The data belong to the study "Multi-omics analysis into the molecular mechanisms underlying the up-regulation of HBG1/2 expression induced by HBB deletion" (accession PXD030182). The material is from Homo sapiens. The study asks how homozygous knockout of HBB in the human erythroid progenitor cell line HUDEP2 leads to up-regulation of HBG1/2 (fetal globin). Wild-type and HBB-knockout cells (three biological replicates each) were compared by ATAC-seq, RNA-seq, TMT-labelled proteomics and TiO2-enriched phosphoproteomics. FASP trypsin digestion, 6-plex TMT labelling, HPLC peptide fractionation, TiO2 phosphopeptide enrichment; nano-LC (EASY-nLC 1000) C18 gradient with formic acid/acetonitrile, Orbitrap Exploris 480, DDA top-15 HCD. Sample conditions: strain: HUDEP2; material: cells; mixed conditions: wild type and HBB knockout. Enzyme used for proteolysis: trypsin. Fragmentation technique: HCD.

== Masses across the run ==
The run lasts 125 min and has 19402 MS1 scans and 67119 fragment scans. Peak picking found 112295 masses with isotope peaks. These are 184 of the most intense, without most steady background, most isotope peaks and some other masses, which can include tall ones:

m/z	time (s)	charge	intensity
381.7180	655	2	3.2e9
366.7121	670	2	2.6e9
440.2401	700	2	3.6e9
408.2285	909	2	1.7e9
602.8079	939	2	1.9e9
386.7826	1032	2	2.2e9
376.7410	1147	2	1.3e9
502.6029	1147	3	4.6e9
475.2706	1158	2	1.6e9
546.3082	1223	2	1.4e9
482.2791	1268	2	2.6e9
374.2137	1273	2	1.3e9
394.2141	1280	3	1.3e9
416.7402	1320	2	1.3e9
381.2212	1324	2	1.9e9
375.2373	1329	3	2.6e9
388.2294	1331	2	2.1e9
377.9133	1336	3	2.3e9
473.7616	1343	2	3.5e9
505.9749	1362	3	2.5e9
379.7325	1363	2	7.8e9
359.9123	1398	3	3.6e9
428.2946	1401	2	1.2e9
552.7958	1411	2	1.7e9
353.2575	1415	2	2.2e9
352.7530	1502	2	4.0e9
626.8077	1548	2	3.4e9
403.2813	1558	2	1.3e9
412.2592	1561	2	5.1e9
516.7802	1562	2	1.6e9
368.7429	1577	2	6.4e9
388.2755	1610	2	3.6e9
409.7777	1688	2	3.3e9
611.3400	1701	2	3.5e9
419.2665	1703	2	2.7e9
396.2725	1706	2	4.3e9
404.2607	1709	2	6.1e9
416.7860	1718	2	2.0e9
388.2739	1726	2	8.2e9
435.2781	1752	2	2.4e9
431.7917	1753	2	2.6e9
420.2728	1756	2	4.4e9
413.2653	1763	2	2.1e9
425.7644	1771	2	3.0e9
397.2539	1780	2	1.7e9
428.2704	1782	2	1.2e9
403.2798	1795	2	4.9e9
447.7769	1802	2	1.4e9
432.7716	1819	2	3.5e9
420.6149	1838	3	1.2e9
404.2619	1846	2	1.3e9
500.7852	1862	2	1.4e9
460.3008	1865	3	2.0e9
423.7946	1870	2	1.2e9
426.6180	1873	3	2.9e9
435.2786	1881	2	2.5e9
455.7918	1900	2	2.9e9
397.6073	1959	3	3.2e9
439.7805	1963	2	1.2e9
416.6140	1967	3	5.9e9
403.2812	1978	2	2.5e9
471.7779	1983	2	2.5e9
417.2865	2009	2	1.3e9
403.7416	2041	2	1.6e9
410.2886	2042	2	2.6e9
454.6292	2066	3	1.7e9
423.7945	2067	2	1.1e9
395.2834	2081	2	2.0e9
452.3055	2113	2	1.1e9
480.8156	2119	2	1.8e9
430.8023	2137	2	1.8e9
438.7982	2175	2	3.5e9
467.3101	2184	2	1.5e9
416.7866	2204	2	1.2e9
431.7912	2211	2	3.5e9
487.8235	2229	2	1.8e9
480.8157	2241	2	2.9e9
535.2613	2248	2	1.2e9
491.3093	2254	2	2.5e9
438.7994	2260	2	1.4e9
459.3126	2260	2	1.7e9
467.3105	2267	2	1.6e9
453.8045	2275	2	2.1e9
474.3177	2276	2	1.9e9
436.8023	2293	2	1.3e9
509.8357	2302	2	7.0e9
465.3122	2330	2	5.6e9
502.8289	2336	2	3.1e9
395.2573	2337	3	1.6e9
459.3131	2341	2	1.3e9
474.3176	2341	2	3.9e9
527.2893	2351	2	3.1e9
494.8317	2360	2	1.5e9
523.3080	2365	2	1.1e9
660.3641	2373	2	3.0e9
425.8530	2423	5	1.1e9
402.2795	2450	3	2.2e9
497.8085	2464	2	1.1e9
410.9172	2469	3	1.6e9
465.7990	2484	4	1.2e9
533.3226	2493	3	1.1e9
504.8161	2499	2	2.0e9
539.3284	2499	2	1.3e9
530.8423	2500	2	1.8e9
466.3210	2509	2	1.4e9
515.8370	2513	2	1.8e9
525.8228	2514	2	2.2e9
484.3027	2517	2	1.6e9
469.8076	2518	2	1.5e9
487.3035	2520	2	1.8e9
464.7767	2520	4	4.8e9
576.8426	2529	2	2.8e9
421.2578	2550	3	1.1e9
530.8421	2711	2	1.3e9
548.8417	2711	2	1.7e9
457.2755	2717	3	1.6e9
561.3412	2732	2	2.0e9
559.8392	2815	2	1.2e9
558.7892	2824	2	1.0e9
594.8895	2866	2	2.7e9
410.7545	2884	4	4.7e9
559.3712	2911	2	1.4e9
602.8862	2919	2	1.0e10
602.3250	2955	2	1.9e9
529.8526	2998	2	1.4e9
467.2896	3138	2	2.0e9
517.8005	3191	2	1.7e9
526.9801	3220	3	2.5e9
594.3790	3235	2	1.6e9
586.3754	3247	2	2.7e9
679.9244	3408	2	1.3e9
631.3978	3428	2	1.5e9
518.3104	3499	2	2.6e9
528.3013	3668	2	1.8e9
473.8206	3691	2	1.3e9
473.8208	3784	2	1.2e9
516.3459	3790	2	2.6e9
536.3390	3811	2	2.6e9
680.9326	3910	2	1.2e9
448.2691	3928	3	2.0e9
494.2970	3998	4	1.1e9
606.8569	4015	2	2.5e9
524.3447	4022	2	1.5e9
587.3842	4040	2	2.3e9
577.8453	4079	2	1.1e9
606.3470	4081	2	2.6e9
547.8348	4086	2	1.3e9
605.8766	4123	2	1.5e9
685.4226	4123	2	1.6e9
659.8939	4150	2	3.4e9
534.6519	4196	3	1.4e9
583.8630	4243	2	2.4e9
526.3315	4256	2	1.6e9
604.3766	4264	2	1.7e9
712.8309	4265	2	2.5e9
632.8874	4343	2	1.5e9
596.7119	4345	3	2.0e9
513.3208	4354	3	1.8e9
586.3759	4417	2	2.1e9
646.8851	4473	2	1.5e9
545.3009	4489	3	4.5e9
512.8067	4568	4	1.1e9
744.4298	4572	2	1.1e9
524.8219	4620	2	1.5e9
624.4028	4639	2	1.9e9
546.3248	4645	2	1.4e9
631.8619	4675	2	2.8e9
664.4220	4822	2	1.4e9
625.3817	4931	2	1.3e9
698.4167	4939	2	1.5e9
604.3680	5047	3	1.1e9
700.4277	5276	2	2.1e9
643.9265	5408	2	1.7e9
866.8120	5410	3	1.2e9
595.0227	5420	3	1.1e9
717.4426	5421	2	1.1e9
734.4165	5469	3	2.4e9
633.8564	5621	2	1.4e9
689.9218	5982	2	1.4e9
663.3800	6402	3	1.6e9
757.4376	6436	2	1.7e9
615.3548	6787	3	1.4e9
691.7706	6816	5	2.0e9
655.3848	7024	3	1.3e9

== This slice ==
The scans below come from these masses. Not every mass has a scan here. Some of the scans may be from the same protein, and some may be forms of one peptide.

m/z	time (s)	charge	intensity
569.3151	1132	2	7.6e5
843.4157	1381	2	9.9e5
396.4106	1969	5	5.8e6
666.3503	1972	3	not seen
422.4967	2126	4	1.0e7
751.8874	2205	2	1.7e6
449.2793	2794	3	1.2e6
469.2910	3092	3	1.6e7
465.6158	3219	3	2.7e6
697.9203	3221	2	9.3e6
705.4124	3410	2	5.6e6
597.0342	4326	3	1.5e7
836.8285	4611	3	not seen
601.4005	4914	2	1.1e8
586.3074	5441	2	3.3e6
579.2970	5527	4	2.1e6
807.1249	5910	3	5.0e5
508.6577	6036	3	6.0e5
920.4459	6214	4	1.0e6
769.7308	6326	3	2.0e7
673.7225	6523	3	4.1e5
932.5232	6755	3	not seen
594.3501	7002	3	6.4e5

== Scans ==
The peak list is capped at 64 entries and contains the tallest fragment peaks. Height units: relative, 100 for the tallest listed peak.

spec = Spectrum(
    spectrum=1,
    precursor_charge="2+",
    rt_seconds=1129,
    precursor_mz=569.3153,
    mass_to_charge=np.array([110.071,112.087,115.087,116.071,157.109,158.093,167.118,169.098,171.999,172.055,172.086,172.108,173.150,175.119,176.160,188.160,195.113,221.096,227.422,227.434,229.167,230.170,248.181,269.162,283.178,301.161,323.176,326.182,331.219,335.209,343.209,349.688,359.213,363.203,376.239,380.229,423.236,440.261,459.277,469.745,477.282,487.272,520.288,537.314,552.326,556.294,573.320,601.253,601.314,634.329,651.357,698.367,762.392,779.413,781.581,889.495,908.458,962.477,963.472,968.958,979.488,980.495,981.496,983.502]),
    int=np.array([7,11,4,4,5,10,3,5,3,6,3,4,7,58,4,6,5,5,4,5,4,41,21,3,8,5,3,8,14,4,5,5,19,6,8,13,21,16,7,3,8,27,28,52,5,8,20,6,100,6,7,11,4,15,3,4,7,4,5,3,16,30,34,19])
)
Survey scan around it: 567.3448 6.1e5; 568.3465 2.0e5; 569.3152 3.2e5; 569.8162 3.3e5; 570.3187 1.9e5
Ions assigned: y1 (175.119); y3 (343.209); y4 (440.261); y5 (537.314); y5^2 (269.162); y6 (651.357); y6^2 (326.182); y7 (779.413); b1 (359.213); b2 (487.272); b3 (601.314); b4 (698.367); y1-H2O (157.109); y1-NH3 (158.093); y4-NH3 (423.236); y5-NH3 (520.288); y6-NH3 (634.329); y7-NH3 (762.392); a1 (331.219); a2 (459.277); a3 (573.320); internal PP-CO (167.118); internal PA (169.098); internal PP (195.113); internal PPPA (363.203); immonium R-NH3 (112.087); cleaved tag (230.170)
Putative peptide: (+229.16)-EQNPPPAR (99%)

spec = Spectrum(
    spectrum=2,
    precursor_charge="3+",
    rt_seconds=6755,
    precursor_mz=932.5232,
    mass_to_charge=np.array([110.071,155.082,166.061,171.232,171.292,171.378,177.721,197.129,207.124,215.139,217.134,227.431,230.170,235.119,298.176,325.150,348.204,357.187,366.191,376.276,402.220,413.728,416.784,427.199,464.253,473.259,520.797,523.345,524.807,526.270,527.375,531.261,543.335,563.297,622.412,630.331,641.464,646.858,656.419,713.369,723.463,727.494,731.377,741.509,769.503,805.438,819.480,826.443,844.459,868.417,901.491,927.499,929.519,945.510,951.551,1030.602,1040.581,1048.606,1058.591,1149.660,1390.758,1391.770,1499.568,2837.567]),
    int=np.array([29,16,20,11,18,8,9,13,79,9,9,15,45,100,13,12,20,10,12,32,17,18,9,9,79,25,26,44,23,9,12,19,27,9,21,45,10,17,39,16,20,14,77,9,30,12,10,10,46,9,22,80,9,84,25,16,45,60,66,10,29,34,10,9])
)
Ions assigned: y1 (376.276); y2 (523.345); y3 (622.412); y4 (723.463); y6 (951.551); y7 (1048.606); y7^2 (524.807); y8 (1149.660); y11 (1390.758); b2 (402.220); b3 (531.261); b4 (630.331); b5 (731.377); b6 (844.459); b7 (945.510); b8 (1058.591); b10^2 (646.858); y7-H2O (1030.602); b5-H2O (713.369); b6-H2O (826.443); b7-H2O (927.499); b8-H2O (1040.581); internal PG (155.082); internal TI-H2O (197.129); internal PH-CO (207.124); internal TI (215.139); internal PH (235.119); internal LPH (348.204); internal TPPM (427.199); internal PPMTV (526.270); immonium H (110.071); cleaved tag (230.170); y11+i (1391.770)
Putative peptide: (+229.16)-GDEVTITLPHIPGSTPPMTVFK(+229.16) (99%)

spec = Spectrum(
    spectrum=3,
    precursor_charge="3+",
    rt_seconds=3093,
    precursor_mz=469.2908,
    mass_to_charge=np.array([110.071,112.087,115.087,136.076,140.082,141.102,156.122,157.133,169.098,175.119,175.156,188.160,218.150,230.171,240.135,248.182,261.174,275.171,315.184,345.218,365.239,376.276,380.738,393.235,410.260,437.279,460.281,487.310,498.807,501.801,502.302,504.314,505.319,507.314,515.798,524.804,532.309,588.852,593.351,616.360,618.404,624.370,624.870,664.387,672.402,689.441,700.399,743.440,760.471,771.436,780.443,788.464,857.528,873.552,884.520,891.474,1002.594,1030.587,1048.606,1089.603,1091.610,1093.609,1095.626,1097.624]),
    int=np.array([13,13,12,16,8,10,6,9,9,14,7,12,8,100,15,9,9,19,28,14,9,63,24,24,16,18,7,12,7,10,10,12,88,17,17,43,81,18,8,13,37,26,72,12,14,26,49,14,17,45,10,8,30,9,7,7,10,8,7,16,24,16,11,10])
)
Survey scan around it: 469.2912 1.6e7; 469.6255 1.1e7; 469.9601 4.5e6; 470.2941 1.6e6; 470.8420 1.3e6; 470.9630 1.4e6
Ions assigned: y1 (376.276); y2 (505.319); y3 (618.404); y4 (689.441); y4^2 (345.218); y5 (760.471); y5^2 (380.738); y6 (857.528); y7^2 (507.314); b1 (393.235); b2^2 (275.171); b5 (788.464); b7 (1030.587); b7^2 (515.798); y2-H2O (487.310); y5-NH3 (743.440); y7-NH3^2 (498.807); b2-NH3 (532.309); b3-NH3^2 (315.184); b4-NH3 (700.399); b5-NH3 (771.436); b6-NH3 (884.520); a1 (365.239); a7 (1002.594); internal PA-CO (141.102); internal PA (169.098); internal PAA (240.135); immonium R-NH3 (112.087); immonium Y (136.076); cleaved tag (230.171)
Putative peptide: (+229.16)-YRPAALEK(+229.16) (99%)

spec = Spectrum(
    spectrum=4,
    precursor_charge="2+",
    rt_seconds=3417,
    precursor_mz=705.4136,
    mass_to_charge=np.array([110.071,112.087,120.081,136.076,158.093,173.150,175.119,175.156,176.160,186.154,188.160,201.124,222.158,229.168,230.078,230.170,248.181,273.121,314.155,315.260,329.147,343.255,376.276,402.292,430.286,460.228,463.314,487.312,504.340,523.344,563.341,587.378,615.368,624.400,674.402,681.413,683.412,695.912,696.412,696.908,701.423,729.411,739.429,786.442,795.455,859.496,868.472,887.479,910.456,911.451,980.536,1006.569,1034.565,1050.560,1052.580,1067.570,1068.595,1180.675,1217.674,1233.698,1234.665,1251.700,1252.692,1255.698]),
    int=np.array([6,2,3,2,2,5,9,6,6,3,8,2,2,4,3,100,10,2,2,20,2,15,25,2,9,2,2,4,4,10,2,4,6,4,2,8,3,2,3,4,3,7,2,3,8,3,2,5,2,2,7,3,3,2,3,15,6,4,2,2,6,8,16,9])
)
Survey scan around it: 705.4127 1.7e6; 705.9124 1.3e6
Ions assigned: y1 (376.276); y2 (523.344); y3 (624.400); y4 (681.413); y5 (795.455); y7 (980.536); y8 (1067.570); b1 (343.255); b2 (430.286); b3 (487.312); b4 (615.368); b5 (729.411); b7 (887.479); a1 (315.260); a2 (402.292); precursor-H2O^2 (696.412); internal SGQ (273.121); immonium F (120.081); cleaved tag (230.170); precursor-H2O^2+i (696.908)
Putative peptide: (+229.16)-ISGQNGTFK(+229.16) (99%)

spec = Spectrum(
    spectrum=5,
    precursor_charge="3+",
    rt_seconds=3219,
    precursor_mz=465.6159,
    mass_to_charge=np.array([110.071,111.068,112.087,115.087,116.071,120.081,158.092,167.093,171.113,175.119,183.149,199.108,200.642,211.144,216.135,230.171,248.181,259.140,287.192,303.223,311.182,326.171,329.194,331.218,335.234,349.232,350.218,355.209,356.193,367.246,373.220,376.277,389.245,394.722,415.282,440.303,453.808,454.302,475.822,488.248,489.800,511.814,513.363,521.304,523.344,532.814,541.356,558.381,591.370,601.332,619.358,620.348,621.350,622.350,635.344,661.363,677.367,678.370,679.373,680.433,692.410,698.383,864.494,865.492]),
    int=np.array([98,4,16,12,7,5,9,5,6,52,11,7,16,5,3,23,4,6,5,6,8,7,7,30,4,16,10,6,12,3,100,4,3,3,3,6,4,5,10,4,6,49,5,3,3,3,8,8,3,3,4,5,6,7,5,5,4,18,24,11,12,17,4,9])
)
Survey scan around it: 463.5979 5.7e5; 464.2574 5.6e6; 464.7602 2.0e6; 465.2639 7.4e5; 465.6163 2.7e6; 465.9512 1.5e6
Ions assigned: y1 (175.119); y3 (373.220); y4 (488.248); y5 (601.332); y6 (698.383); y9^2 (532.814); b1 (331.218); b3 (541.356); b4^2 (349.232); b6^2 (454.302); b7^2 (511.814); y1-NH3 (158.092); y2-NH3 (259.140); y3-H2O (355.209); y3-NH3 (356.193); b3-H2O (523.344); b4-NH3 (680.433); b5-NH3^2 (389.245); a1 (303.223); a3 (513.363); internal PT-CO (171.113); internal PL-CO (183.149); internal PT (199.108); internal PL (211.144); internal PLD (326.171); internal PLR (367.246); internal PLRPLD (692.410); immonium R-NH3 (112.087); cleaved tag (230.171)
Putative peptide: (+229.16)-TPLRPLDPTR (99%)

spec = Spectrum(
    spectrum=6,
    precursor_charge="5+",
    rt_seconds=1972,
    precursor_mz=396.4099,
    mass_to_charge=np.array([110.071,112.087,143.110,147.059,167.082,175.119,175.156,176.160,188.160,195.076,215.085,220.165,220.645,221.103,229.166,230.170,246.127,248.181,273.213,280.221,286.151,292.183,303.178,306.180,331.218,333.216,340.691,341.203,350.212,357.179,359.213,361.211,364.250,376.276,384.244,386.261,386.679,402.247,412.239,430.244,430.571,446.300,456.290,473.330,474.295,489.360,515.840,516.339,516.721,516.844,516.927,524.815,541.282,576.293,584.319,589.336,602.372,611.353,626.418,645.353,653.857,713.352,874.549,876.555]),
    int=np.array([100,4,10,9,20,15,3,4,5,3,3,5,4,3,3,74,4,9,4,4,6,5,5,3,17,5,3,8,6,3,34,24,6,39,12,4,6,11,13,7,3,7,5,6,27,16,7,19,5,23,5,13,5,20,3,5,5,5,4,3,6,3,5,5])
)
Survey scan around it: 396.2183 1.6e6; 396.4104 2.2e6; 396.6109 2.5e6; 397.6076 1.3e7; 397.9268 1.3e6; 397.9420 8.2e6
Ions assigned: y1 (376.276); y2 (489.360); y3 (626.418); y5^2 (456.290); y6^2 (524.815); y6^3 (350.212); y7^2 (589.336); y8^2 (653.857); b1 (341.203); b2 (412.239); b3 (541.282); a2 (384.244); immonium H (110.071); immonium R-NH3 (112.087); cleaved tag (230.170)
Putative peptide: (+229.16)-E(-18.01)AEMEEHREHIK(+229.16) (45%) or (+229.16)-EAE(-18.01)MEEHREHIK(+229.16) (40%)
Positional isomers that this scan does not fully resolve.

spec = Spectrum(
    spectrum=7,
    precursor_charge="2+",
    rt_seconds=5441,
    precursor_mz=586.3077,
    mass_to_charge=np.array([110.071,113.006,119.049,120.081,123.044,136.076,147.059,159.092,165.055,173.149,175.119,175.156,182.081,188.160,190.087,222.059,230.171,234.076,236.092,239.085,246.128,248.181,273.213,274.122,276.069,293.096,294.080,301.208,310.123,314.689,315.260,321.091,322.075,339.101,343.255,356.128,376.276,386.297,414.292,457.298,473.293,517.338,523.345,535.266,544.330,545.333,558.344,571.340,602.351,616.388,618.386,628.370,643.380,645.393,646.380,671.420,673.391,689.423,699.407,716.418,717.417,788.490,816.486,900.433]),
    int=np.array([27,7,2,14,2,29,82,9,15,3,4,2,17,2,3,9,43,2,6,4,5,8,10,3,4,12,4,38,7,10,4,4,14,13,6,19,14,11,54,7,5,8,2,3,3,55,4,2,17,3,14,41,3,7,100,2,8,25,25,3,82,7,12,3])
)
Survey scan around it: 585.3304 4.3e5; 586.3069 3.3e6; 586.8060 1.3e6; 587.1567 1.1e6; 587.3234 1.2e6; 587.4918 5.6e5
Ions assigned: y1 (182.081); y2 (356.128); b1 (301.208); b2 (414.292); b3 (545.333); b4 (646.380); b5 (717.417); b6 (816.486); b4-H2O (628.370); b5-H2O (699.407); a1 (273.213); a2 (386.297); a3 (517.338); a4 (618.386); a5 (689.423); a6 (788.490); internal VC[+71.0371]-CO (246.128); internal VC[+71.0371] (274.122); immonium Y (136.076); cleaved tag (230.171)
Putative peptide: [+229.1629]-ALMTAVC[+71.0371]Y (90%)

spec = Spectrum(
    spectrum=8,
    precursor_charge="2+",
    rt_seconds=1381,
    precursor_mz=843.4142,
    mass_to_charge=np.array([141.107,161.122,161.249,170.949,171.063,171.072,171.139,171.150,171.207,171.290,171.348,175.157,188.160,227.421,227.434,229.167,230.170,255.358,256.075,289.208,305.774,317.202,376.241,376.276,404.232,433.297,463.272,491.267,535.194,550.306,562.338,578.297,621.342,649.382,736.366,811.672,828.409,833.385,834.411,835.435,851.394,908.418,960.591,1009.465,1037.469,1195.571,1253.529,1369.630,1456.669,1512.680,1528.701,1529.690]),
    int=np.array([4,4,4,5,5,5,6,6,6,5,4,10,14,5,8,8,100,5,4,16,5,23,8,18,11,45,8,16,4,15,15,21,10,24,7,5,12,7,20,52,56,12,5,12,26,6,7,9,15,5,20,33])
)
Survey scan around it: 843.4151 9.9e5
Ions assigned: y1 (376.276); y2 (433.297); y3 (562.338); y6 (835.435); y10 (1195.571); y12 (1369.630); b1 (317.202); b2 (404.232); b3 (491.267); b4 (578.297); b6 (736.366); b7 (851.394); b8 (908.418); b9 (1037.469); b11 (1253.529); b7-H2O (833.385); a1 (289.208); a2 (376.241); a3 (463.272); a4 (550.306); a9 (1009.465); precursor-H2O^2 (834.411); cleaved tag (230.170)
Putative peptide: (+229.16)-SSSSASDGESEGK(+229.16) (99%)

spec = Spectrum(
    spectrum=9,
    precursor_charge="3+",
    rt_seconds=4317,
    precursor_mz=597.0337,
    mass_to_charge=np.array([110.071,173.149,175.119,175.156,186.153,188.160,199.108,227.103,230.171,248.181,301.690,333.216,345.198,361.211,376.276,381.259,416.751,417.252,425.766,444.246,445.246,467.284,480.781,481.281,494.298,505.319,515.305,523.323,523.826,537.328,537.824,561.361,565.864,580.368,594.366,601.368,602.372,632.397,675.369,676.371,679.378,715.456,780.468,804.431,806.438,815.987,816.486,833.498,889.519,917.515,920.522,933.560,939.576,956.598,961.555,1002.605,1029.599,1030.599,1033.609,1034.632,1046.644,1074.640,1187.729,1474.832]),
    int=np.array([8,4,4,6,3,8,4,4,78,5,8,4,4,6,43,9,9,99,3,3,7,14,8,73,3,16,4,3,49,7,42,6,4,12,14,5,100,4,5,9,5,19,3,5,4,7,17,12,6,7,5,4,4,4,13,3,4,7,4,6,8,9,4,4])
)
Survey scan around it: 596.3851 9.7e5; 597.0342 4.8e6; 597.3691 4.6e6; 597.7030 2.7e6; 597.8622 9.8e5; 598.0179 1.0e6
Ions assigned: y1 (376.276); y2 (505.319); y3 (602.372); y3^2 (301.690); y4 (715.456); y6 (956.598); b1 (361.211); b3 (833.498); b3^2 (417.252); b4 (961.555); b4^2 (481.281); b5 (1074.640); b5^2 (537.824); b6 (1187.729); b6^2 (594.366); y6-NH3 (939.576); a1 (333.216); a4 (933.560); a5 (1046.644); internal PE-CO (199.108); internal PE (227.103); cleaved tag (230.171)
Putative peptide: (+229.16)-MK(+229.16)DQLLPEK(+229.16) (99%)

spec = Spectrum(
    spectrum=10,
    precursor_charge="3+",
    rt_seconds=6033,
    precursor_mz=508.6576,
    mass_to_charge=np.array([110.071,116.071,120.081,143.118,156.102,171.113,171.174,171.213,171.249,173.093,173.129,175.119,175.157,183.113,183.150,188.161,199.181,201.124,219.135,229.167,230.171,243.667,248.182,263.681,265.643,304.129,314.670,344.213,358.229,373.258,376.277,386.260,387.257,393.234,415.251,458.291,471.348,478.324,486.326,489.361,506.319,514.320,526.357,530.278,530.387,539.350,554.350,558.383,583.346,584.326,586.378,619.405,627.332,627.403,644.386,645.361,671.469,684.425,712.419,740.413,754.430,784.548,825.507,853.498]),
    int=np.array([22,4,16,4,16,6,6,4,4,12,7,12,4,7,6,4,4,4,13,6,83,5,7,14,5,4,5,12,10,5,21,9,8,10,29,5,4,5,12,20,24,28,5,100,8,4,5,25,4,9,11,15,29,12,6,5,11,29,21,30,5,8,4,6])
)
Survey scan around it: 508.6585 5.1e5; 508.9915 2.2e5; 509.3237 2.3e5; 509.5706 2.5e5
Ions assigned: nothing assigned
Putative peptide: no peptide assigned

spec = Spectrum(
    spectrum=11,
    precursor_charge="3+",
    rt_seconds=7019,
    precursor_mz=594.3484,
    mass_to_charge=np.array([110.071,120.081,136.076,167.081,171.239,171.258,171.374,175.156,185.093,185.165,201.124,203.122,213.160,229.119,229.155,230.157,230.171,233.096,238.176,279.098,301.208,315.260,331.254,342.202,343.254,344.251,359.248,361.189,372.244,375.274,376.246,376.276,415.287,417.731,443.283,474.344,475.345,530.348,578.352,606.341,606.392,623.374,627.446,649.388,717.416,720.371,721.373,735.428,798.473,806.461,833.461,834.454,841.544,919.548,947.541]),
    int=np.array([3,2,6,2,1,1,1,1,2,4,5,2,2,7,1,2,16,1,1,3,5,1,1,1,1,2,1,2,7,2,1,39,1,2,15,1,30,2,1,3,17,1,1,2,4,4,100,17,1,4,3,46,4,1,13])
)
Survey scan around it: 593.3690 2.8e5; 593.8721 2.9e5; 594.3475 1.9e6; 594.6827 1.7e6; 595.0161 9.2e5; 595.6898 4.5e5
Ions assigned: y1 (376.276); y2 (475.345); y2^2 (238.176); y4 (735.428); b1 (301.208); b2 (372.244); b3 (443.283); b4 (606.341); b5 (721.373); b6 (834.454); b7 (947.541); y1-NH3 (359.248); y4-H2O (717.416); a2 (344.251); a3 (415.287); a4 (578.352); a6 (806.461); a7 (919.548); internal LV-CO (185.165); internal DL-CO (201.124); internal LV (213.160); internal DL (229.119); internal YD (279.098); internal DLL (342.202); immonium Y (136.076); cleaved tag (230.171)
Putative peptide: (+229.16)-AAAYDLLVEMVK(+229.16) (99%)

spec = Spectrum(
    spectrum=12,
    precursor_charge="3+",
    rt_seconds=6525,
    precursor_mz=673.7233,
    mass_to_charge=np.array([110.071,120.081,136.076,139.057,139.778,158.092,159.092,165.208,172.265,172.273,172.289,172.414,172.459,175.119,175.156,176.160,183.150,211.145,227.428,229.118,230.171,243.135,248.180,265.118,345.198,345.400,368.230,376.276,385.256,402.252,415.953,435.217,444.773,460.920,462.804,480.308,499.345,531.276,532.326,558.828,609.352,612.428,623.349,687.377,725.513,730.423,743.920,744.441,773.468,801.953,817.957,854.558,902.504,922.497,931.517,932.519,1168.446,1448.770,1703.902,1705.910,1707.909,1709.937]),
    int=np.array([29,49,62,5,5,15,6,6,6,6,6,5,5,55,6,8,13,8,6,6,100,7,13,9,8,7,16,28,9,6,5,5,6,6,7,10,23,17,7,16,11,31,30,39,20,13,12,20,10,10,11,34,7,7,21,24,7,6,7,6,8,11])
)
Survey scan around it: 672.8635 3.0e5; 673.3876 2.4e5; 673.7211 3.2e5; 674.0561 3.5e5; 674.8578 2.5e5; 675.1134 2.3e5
Ions assigned: y1 (175.119); y3 (385.256); y4 (532.326); y6 (773.468); y7 (902.504); y10^2 (744.441); y11^2 (801.953); b2 (531.276); b3^2 (444.773); b5^2 (558.828); b6^2 (623.349); b7^2 (687.377); b8^2 (743.920); y1-NH3 (158.092); y3-NH3 (368.230); immonium F (120.081); immonium W (159.092); cleaved tag (230.171)
Putative peptide: (+229.16)-WDK(+229.16)VEEQLFPLR as its M+1 isotope (99%)

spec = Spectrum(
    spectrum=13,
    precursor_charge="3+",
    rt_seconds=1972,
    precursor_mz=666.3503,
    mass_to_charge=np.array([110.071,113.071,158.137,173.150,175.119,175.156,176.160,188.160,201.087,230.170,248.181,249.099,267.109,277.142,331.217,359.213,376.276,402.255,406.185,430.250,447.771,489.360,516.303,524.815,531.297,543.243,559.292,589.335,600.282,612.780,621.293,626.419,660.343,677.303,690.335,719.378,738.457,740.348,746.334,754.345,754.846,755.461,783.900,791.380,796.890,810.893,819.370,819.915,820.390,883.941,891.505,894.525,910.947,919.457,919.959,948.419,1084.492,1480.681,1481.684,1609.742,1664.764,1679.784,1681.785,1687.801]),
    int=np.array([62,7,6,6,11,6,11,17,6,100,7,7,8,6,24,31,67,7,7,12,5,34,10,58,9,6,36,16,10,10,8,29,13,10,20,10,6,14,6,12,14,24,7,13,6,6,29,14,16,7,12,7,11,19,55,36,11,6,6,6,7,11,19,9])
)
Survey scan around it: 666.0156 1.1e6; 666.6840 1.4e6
Ions assigned: y1 (376.276); y2 (489.360); y3 (626.419); y4 (755.461); y6^2 (524.815); y7^2 (589.335); y9^2 (719.378); y10^2 (783.900); b1 (359.213); b2 (430.250); b3 (559.292); b4 (690.335); b5 (819.370); b6 (948.419); b7^2 (543.243); b8^2 (621.293); b10^2 (754.345); b11^2 (810.893); y5-NH3^2 (447.771); y6-NH3^2 (516.303); b8-NH3^2 (612.780); b9-NH3^2 (677.303); a1 (331.217); a2 (402.255); a3 (531.297); a5 (791.380); precursor-NH3^3 (660.343); internal AE (201.087); internal EH-H2O (249.099); internal EH (267.109); immonium H (110.071); cleaved tag (230.170); b10^2+i (754.846)
Putative peptide: (+229.16)-EAEMEEHREHIK(+229.16) as its M+1 isotope (99%)

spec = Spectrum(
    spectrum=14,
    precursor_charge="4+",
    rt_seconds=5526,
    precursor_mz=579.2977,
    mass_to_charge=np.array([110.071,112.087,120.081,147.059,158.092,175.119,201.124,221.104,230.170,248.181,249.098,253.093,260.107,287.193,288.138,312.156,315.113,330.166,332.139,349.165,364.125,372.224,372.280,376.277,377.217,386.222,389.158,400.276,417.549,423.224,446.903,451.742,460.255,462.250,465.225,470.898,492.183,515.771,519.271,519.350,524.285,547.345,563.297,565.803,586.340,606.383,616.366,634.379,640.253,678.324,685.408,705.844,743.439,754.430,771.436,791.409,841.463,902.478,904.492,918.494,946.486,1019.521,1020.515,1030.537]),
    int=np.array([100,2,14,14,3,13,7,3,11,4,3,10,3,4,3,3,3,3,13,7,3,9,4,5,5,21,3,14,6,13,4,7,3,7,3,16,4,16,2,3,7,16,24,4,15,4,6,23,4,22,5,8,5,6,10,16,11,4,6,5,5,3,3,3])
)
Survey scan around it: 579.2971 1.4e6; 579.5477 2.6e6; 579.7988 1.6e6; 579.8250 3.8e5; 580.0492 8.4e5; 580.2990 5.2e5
Ions assigned: y1 (175.119); y2 (349.165); y3 (462.250); y4 (563.297); y5 (678.324); y6 (791.409); y7 (904.492); y8 (1019.521); b1 (287.193); b2 (400.276); b3 (547.345); b4 (634.379); b5 (771.436); b5^2 (386.222); b6 (902.478); b6^2 (451.742); b7 (1030.537); b7^2 (515.771); b10^2 (705.844); b10^3 (470.898); y1-NH3 (158.092); y2-NH3 (332.139); b4-H2O (616.366); b5-H2O^2 (377.217); a2 (372.280); a3 (519.350); a4 (606.383); a5 (743.439); internal HD (253.093); internal MQ (260.107); internal LC[+71.0371] (288.138); internal LDT-H2O (312.156); internal LDT (330.166); immonium H (110.071); immonium R-NH3 (112.087); immonium F (120.081); cleaved tag (230.170)
Putative peptide: [+229.1629]-GLFSHMQQHDILDTLC[+71.0371]R (90%)

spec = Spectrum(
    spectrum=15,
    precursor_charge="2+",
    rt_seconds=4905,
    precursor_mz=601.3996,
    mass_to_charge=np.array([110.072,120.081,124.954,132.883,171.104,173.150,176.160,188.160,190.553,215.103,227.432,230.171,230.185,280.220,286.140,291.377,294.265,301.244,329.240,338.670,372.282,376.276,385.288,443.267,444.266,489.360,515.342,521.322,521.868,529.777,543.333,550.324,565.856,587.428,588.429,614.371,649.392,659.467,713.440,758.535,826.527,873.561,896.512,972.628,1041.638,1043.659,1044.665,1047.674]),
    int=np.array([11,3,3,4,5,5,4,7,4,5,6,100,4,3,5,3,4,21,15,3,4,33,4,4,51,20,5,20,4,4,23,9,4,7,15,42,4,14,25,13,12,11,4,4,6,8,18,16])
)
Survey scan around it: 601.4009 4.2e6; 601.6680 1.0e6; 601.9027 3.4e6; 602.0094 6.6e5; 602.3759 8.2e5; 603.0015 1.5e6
Ions assigned: y1 (376.276); y2 (489.360); y3 (588.429); y4 (659.467); y5 (758.535); y6 (873.561); b1 (329.240); b2 (444.266); b3 (543.333); b4 (614.371); b5 (713.440); b6 (826.527); a1 (301.244); a3 (515.342); internal DV (215.103); internal DVA (286.140); cleaved tag (230.171)
Putative peptide: (+229.16)-VDVAVLK(+229.16) (99%)

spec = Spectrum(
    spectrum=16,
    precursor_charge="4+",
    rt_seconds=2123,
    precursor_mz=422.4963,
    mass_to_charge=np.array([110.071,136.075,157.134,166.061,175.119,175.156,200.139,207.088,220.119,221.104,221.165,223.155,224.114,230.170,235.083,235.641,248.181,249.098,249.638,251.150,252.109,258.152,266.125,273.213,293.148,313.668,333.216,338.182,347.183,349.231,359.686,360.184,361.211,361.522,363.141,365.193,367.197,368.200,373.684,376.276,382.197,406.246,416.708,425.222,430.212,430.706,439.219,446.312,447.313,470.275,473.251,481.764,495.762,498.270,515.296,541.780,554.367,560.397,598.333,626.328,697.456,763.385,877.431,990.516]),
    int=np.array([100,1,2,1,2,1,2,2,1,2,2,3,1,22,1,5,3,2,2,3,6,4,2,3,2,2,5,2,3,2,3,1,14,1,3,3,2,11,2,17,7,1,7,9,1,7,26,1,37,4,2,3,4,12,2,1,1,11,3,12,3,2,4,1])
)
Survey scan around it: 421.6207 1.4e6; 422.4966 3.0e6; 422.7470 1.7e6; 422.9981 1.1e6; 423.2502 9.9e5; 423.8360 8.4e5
Ions assigned: y1 (376.276); y2 (447.313); y3 (560.397); y4 (697.456); y4^2 (349.231); b1 (361.211); b2 (498.270); b2^2 (249.638); b3 (626.328); b3^2 (313.668); b4 (763.385); b4^2 (382.197); b5 (877.431); b5^2 (439.219); b5^3 (293.148); b6 (990.516); b6^2 (495.762); b4-NH3^2 (373.684); b5-H2O^2 (430.212); b5-NH3^2 (430.706); a1 (333.216); a2 (470.275); a3 (598.333); internal IH-CO (223.155); internal HN-CO (224.114); internal IH (251.150); internal HN (252.109); internal HQ (266.125); internal HNI (365.193); immonium H (110.071); cleaved tag (230.170)
Putative peptide: (+229.16)-MHQHNIHLAK(+229.16) (99%)

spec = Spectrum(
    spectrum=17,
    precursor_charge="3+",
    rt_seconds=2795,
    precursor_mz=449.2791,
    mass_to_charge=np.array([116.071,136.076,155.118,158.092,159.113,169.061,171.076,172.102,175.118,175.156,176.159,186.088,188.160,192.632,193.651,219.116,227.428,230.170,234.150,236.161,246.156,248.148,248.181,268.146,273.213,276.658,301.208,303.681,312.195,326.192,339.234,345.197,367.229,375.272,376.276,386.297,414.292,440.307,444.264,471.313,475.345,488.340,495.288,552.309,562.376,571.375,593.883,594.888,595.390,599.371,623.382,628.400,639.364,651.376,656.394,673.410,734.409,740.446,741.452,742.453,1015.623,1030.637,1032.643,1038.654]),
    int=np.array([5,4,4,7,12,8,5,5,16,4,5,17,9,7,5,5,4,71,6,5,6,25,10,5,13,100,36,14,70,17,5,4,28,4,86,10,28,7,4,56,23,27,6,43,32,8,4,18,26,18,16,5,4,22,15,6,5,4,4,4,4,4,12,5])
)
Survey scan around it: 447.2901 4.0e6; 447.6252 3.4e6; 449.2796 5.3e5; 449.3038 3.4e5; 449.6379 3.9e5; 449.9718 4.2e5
Ions assigned: y1 (376.276); y2 (475.345); y3 (562.376); b1 (301.208); b2 (414.292); b3 (471.313); b4 (599.371); b5 (656.394); y4-NH3 (673.410); b5-NH3 (639.364); a1 (273.213); a2 (386.297); a4 (571.375); a5 (628.400); cleaved tag (230.170)
Putative peptide: (+229.16)-ALGQGQSVK(+229.16) (99%)

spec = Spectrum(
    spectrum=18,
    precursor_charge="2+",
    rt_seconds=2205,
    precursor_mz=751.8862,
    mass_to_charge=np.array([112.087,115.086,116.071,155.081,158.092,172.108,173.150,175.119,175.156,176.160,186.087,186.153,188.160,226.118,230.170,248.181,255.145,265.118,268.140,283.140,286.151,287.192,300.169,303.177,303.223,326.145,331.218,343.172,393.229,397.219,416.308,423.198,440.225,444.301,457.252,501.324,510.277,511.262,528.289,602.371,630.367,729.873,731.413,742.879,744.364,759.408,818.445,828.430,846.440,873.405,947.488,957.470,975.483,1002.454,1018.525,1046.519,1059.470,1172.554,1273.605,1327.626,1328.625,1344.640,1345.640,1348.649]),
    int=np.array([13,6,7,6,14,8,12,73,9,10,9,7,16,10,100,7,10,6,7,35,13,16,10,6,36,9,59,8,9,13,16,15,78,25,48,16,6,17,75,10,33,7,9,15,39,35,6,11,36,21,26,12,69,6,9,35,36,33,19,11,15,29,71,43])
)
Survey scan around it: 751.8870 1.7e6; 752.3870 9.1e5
Ions assigned: y1 (175.119); y2 (303.177); y4 (457.252); y5 (528.289); y7 (744.364); y8 (873.405); y9 (1002.454); y10 (1059.470); y11 (1172.554); b1 (331.218); b2 (444.301); b3 (501.324); b4 (630.367); b5 (759.408); b6 (846.440); b7 (975.483); b8 (1046.519); y1-NH3 (158.092); y2-NH3 (286.151); y3-NH3 (343.172); y4-NH3 (440.225); y5-NH3 (511.262); b6-H2O (828.430); b7-H2O (957.470); a1 (303.223); a2 (416.308); a4 (602.371); a5 (731.413); a6 (818.445); a7 (947.488); a8 (1018.525); precursor-H2O^2 (742.879); internal PG (155.081); internal GQ (186.087); internal APG (226.118); internal PGQ (283.140); immonium R-NH3 (112.087); cleaved tag (230.170)
Putative peptide: (+229.16)-TLGEESEAPGQR (99%)

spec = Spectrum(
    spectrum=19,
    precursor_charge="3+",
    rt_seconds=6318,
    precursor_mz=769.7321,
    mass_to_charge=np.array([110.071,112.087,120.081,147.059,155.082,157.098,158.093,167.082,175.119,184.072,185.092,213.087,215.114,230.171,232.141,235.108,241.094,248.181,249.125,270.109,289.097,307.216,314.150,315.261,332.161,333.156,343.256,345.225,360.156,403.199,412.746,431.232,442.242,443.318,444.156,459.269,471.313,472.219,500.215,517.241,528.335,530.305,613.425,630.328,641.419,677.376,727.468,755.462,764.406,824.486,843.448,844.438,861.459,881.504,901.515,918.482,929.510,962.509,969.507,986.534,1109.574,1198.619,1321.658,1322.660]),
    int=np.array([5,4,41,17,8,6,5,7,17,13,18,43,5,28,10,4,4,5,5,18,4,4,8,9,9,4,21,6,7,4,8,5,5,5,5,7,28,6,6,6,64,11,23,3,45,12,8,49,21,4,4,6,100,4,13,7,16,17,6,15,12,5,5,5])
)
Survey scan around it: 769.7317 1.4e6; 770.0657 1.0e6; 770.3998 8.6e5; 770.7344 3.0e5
Ions assigned: y1 (175.119); y2 (232.141); y3 (345.225); y4 (459.269); y5 (530.305); y6 (677.376); y7 (764.406); y8 (861.459); y8^2 (431.232); y9 (962.509); y10 (1109.574); y12 (1321.658); b1 (343.256); b2 (471.313); b3 (528.335); b4 (641.419); b5 (755.462); b6 (929.510); b7 (986.534); b9 (1198.619); y1-NH3 (158.093); y2-NH3 (215.114); y4-NH3 (442.242); y8-H2O (843.448); y8-NH3 (844.438); b7-NH3 (969.507); a1 (315.261); a2 (443.318); a4 (613.425); a5 (727.468); a6 (901.515); internal GP (155.082); internal PS-CO (157.098); internal PS-H2O (167.082); internal PS (185.092); internal PD (213.087); internal SF (235.108); internal FT (249.125); internal GPD (270.109); internal NC[+71.0371] (289.097); internal PSF-H2O (314.150); internal PSF (332.161); internal FAN (333.156); internal PDF (360.156); internal PSFA (403.199); internal C[+71.0371]GPD (444.156); internal PSFAN (517.241); internal PSFANL (630.328); immonium R-NH3 (112.087); immonium F (120.081); cleaved tag (230.171); y12+i (1322.660)
Putative peptide: [+229.1629]-LQGINC[+71.0371]GPDFTPSFANLGR (90%)

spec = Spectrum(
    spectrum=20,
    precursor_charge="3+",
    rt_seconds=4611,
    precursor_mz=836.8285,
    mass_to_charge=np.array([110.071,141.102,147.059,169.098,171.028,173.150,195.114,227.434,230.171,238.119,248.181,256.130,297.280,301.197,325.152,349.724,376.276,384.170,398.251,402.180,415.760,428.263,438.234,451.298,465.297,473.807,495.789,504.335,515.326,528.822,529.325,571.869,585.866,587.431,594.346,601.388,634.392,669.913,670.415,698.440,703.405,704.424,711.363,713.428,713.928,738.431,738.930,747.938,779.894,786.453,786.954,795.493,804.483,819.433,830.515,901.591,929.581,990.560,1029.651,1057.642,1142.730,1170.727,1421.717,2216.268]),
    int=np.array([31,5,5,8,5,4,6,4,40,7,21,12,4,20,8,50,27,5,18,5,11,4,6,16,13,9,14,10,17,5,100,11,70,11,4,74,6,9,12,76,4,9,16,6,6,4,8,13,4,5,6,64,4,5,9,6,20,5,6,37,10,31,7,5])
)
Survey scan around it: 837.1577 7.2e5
Ions assigned: y1 (376.276); y2 (504.335); y3 (601.388); y3^2 (301.197); y4 (698.440); y4^2 (349.724); y5 (795.493); y5^2 (398.251); b1 (587.431); b4 (830.515); b4^2 (415.760); b5 (929.581); b5^2 (465.297); b6 (1057.642); b6^2 (529.325); b7 (1170.727); b7^2 (585.866); b8^2 (634.392); b9^2 (669.913); b10^2 (713.428); b10-H2O^2 (704.424); a5 (901.591); a6 (1029.651); a7 (1142.730); internal PA-CO (141.102); internal PA (169.098); internal PP (195.114); internal PAS-H2O (238.119); internal PAS (256.130); cleaved tag (230.171); b9^2+i (670.415); b10^2+i (713.928)
Putative peptide: [+229.1629]-K[+229.1629]GEGVQLPASC[+71.0371]LPPPQK[+229.1629] as its M+1 isotope (90%)

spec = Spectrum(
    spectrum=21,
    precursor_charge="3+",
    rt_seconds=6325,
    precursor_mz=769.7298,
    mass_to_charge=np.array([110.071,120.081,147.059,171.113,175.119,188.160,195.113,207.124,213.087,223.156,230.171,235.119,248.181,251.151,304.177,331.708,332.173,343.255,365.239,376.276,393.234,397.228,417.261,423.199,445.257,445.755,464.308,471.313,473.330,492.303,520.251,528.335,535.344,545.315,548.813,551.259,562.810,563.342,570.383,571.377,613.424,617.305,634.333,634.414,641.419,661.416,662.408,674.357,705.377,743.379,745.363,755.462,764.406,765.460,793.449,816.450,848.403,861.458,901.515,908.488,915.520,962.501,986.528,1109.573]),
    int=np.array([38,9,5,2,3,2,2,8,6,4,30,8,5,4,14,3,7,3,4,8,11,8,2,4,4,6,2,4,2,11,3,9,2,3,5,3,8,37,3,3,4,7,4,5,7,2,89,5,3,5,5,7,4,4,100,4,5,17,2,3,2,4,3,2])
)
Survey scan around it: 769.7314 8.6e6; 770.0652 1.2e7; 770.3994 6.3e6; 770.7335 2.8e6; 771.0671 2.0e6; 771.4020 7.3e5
The same precursor as scan 19 and at about the same time. The peaks in common include that scan's b4, b5, b7, y1, y7, y8, y9 and y10.
Ions assigned: y1 (175.119); y7 (764.406); y8 (861.458); y9 (962.501); y10 (1109.573); b1 (343.255); b2 (471.313); b3 (528.335); b4 (641.419); b5 (755.462); b7 (986.528); a4 (613.424); immonium F (120.081); cleaved tag (230.171)
Putative peptide: [+229.1629]-LQGINC[+71.0371]GPDFTPSFANLGR (90%)

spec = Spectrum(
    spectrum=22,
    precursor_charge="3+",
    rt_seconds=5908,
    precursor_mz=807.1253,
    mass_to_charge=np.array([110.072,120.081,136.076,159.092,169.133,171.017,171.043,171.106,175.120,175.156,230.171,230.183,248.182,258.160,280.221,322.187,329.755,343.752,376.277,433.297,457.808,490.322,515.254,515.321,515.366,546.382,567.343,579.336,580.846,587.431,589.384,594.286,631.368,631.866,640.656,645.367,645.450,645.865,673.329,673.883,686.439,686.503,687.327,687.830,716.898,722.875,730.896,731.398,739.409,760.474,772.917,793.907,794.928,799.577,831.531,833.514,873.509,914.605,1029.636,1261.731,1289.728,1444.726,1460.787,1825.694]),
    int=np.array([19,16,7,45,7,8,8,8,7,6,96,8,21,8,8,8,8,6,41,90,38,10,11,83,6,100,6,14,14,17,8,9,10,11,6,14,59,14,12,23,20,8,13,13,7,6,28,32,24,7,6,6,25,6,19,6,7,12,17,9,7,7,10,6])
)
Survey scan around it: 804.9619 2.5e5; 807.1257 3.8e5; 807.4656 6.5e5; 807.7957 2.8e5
Ions assigned: y1 (376.277); y2 (433.297); y3 (546.382); y4 (645.450); y5 (831.531); b1 (587.431); b2 (686.503); b2^2 (343.752); b3 (799.577); b4 (914.605); b4^2 (457.808); b5 (1029.636); b5^2 (515.321); b6^2 (580.846); b7 (1289.728); b7^2 (645.367); b8^2 (673.883); b9 (1460.787); b9^2 (730.896); b10^2 (794.928); a7 (1261.731); immonium W (159.092); cleaved tag (230.171); b7^2+i (645.865); b9^2+i (731.398)
Putative peptide: (+229.16)-K(+229.16)VLDDMEGNQWVLGK(+229.16) (99%)

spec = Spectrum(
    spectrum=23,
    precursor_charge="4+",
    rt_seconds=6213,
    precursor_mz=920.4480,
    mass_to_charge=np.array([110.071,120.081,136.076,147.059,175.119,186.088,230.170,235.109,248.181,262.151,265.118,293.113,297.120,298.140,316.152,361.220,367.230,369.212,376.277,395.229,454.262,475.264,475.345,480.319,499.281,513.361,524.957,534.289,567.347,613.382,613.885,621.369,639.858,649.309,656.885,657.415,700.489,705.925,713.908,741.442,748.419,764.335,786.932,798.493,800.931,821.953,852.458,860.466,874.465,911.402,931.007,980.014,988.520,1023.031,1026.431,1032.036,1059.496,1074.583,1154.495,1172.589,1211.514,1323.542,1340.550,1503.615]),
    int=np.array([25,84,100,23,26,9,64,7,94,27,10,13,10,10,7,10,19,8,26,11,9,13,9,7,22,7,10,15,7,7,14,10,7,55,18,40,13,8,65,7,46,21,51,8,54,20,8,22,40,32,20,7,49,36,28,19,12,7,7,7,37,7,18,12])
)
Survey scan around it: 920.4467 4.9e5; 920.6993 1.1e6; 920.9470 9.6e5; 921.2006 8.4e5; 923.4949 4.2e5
Ions assigned: nothing assigned
Putative peptide: not identified

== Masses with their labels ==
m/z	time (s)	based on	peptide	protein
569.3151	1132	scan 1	(+229.16)-EQNPPPAR	TP53BP1
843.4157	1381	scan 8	(+229.16)-SSSSASDGESEGK(+229.16)	CTDP1
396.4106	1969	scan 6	(+229.16)-E(-18.01)AEMEEHREHIK(+229.16) (site uncertain)	EIF4G1
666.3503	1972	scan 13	(+229.16)-EAEMEEHREHIK(+229.16) as its M+1 isotope	EIF4G1
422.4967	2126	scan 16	(+229.16)-MHQHNIHLAK(+229.16)	NMNAT3
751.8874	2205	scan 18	(+229.16)-TLGEESEAPGQR	EIF4G1
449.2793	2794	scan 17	(+229.16)-ALGQGQSVK(+229.16)	NMNAT3
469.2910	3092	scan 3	(+229.16)-YRPAALEK(+229.16)	USP34
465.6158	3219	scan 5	(+229.16)-TPLRPLDPTR	EIF4G1
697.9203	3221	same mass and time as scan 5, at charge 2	(+229.16)-TPLRPLDPTR	EIF4G1
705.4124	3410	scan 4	(+229.16)-ISGQNGTFK(+229.16)	VRK2
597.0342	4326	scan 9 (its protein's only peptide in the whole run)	(+229.16)-MK(+229.16)DQLLPEK(+229.16)	ZNF384 (rests on one peptide)
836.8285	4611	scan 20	[+229.1629]-K[+229.1629]GEGVQLPASC[+71.0371]LPPPQK[+229.1629] as its M+1 isotope	USP34
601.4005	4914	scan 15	(+229.16)-VDVAVLK(+229.16)	EIF4G1
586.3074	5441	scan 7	[+229.1629]-ALMTAVC[+71.0371]Y	EIF4G1
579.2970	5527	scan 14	[+229.1629]-GLFSHMQQHDILDTLC[+71.0371]R	USP34
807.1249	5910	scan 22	(+229.16)-K(+229.16)VLDDMEGNQWVLGK(+229.16)	VRK2
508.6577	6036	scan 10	unknown	-
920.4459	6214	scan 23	unknown	-
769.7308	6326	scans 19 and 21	[+229.1629]-LQGINC[+71.0371]GPDFTPSFANLGR	EIF4G1
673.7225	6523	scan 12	(+229.16)-WDK(+229.16)VEEQLFPLR as its M+1 isotope	CTDP1
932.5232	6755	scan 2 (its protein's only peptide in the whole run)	(+229.16)-GDEVTITLPHIPGSTPPMTVFK(+229.16)	EAF1 (rests on one peptide)
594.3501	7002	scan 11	(+229.16)-AAAYDLLVEMVK(+229.16)	USP34

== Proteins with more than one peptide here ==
- Scans 3, 11, 14 and 20: 4 peptides of Ubiquitin carboxyl-terminal hydrolase 34 (USP34, Q70CQ2). These scans cover residues 1320-1336, 1842-1853, 2509-2516 and 3509-3525 of its 3546 residues.
- Scans 4 and 22: 2 peptides of Serine/threonine-protein kinase VRK2 (VRK2, Q86Y07). These scans cover residues 19-33 and 131-139 of its 508 residues.
- Scans 5, 6, 7, 13, 15, 18, 19 and 21: 6 peptides of Eukaryotic translation initiation factor 4 gamma 1 (EIF4G1, Q04637). These scans cover residues 647-675, 1008-1019, 1425-1436, 1481-1488 and 1499-1505 of its 1599 residues.
- Scans 8 and 12: 2 peptides of RNA polymerase II subunit A C-terminal domain phosphatase (CTDP1, Q9Y5B0). These scans cover residues 469-481 and 718-729 of its 961 residues.
- Scans 16 and 17: 2 peptides of Nicotinamide/nicotinic acid mononucleotide adenylyltransferase 3 (NMNAT3, Q96T66). These scans cover residues 184-193 and 208-216 of its 252 residues.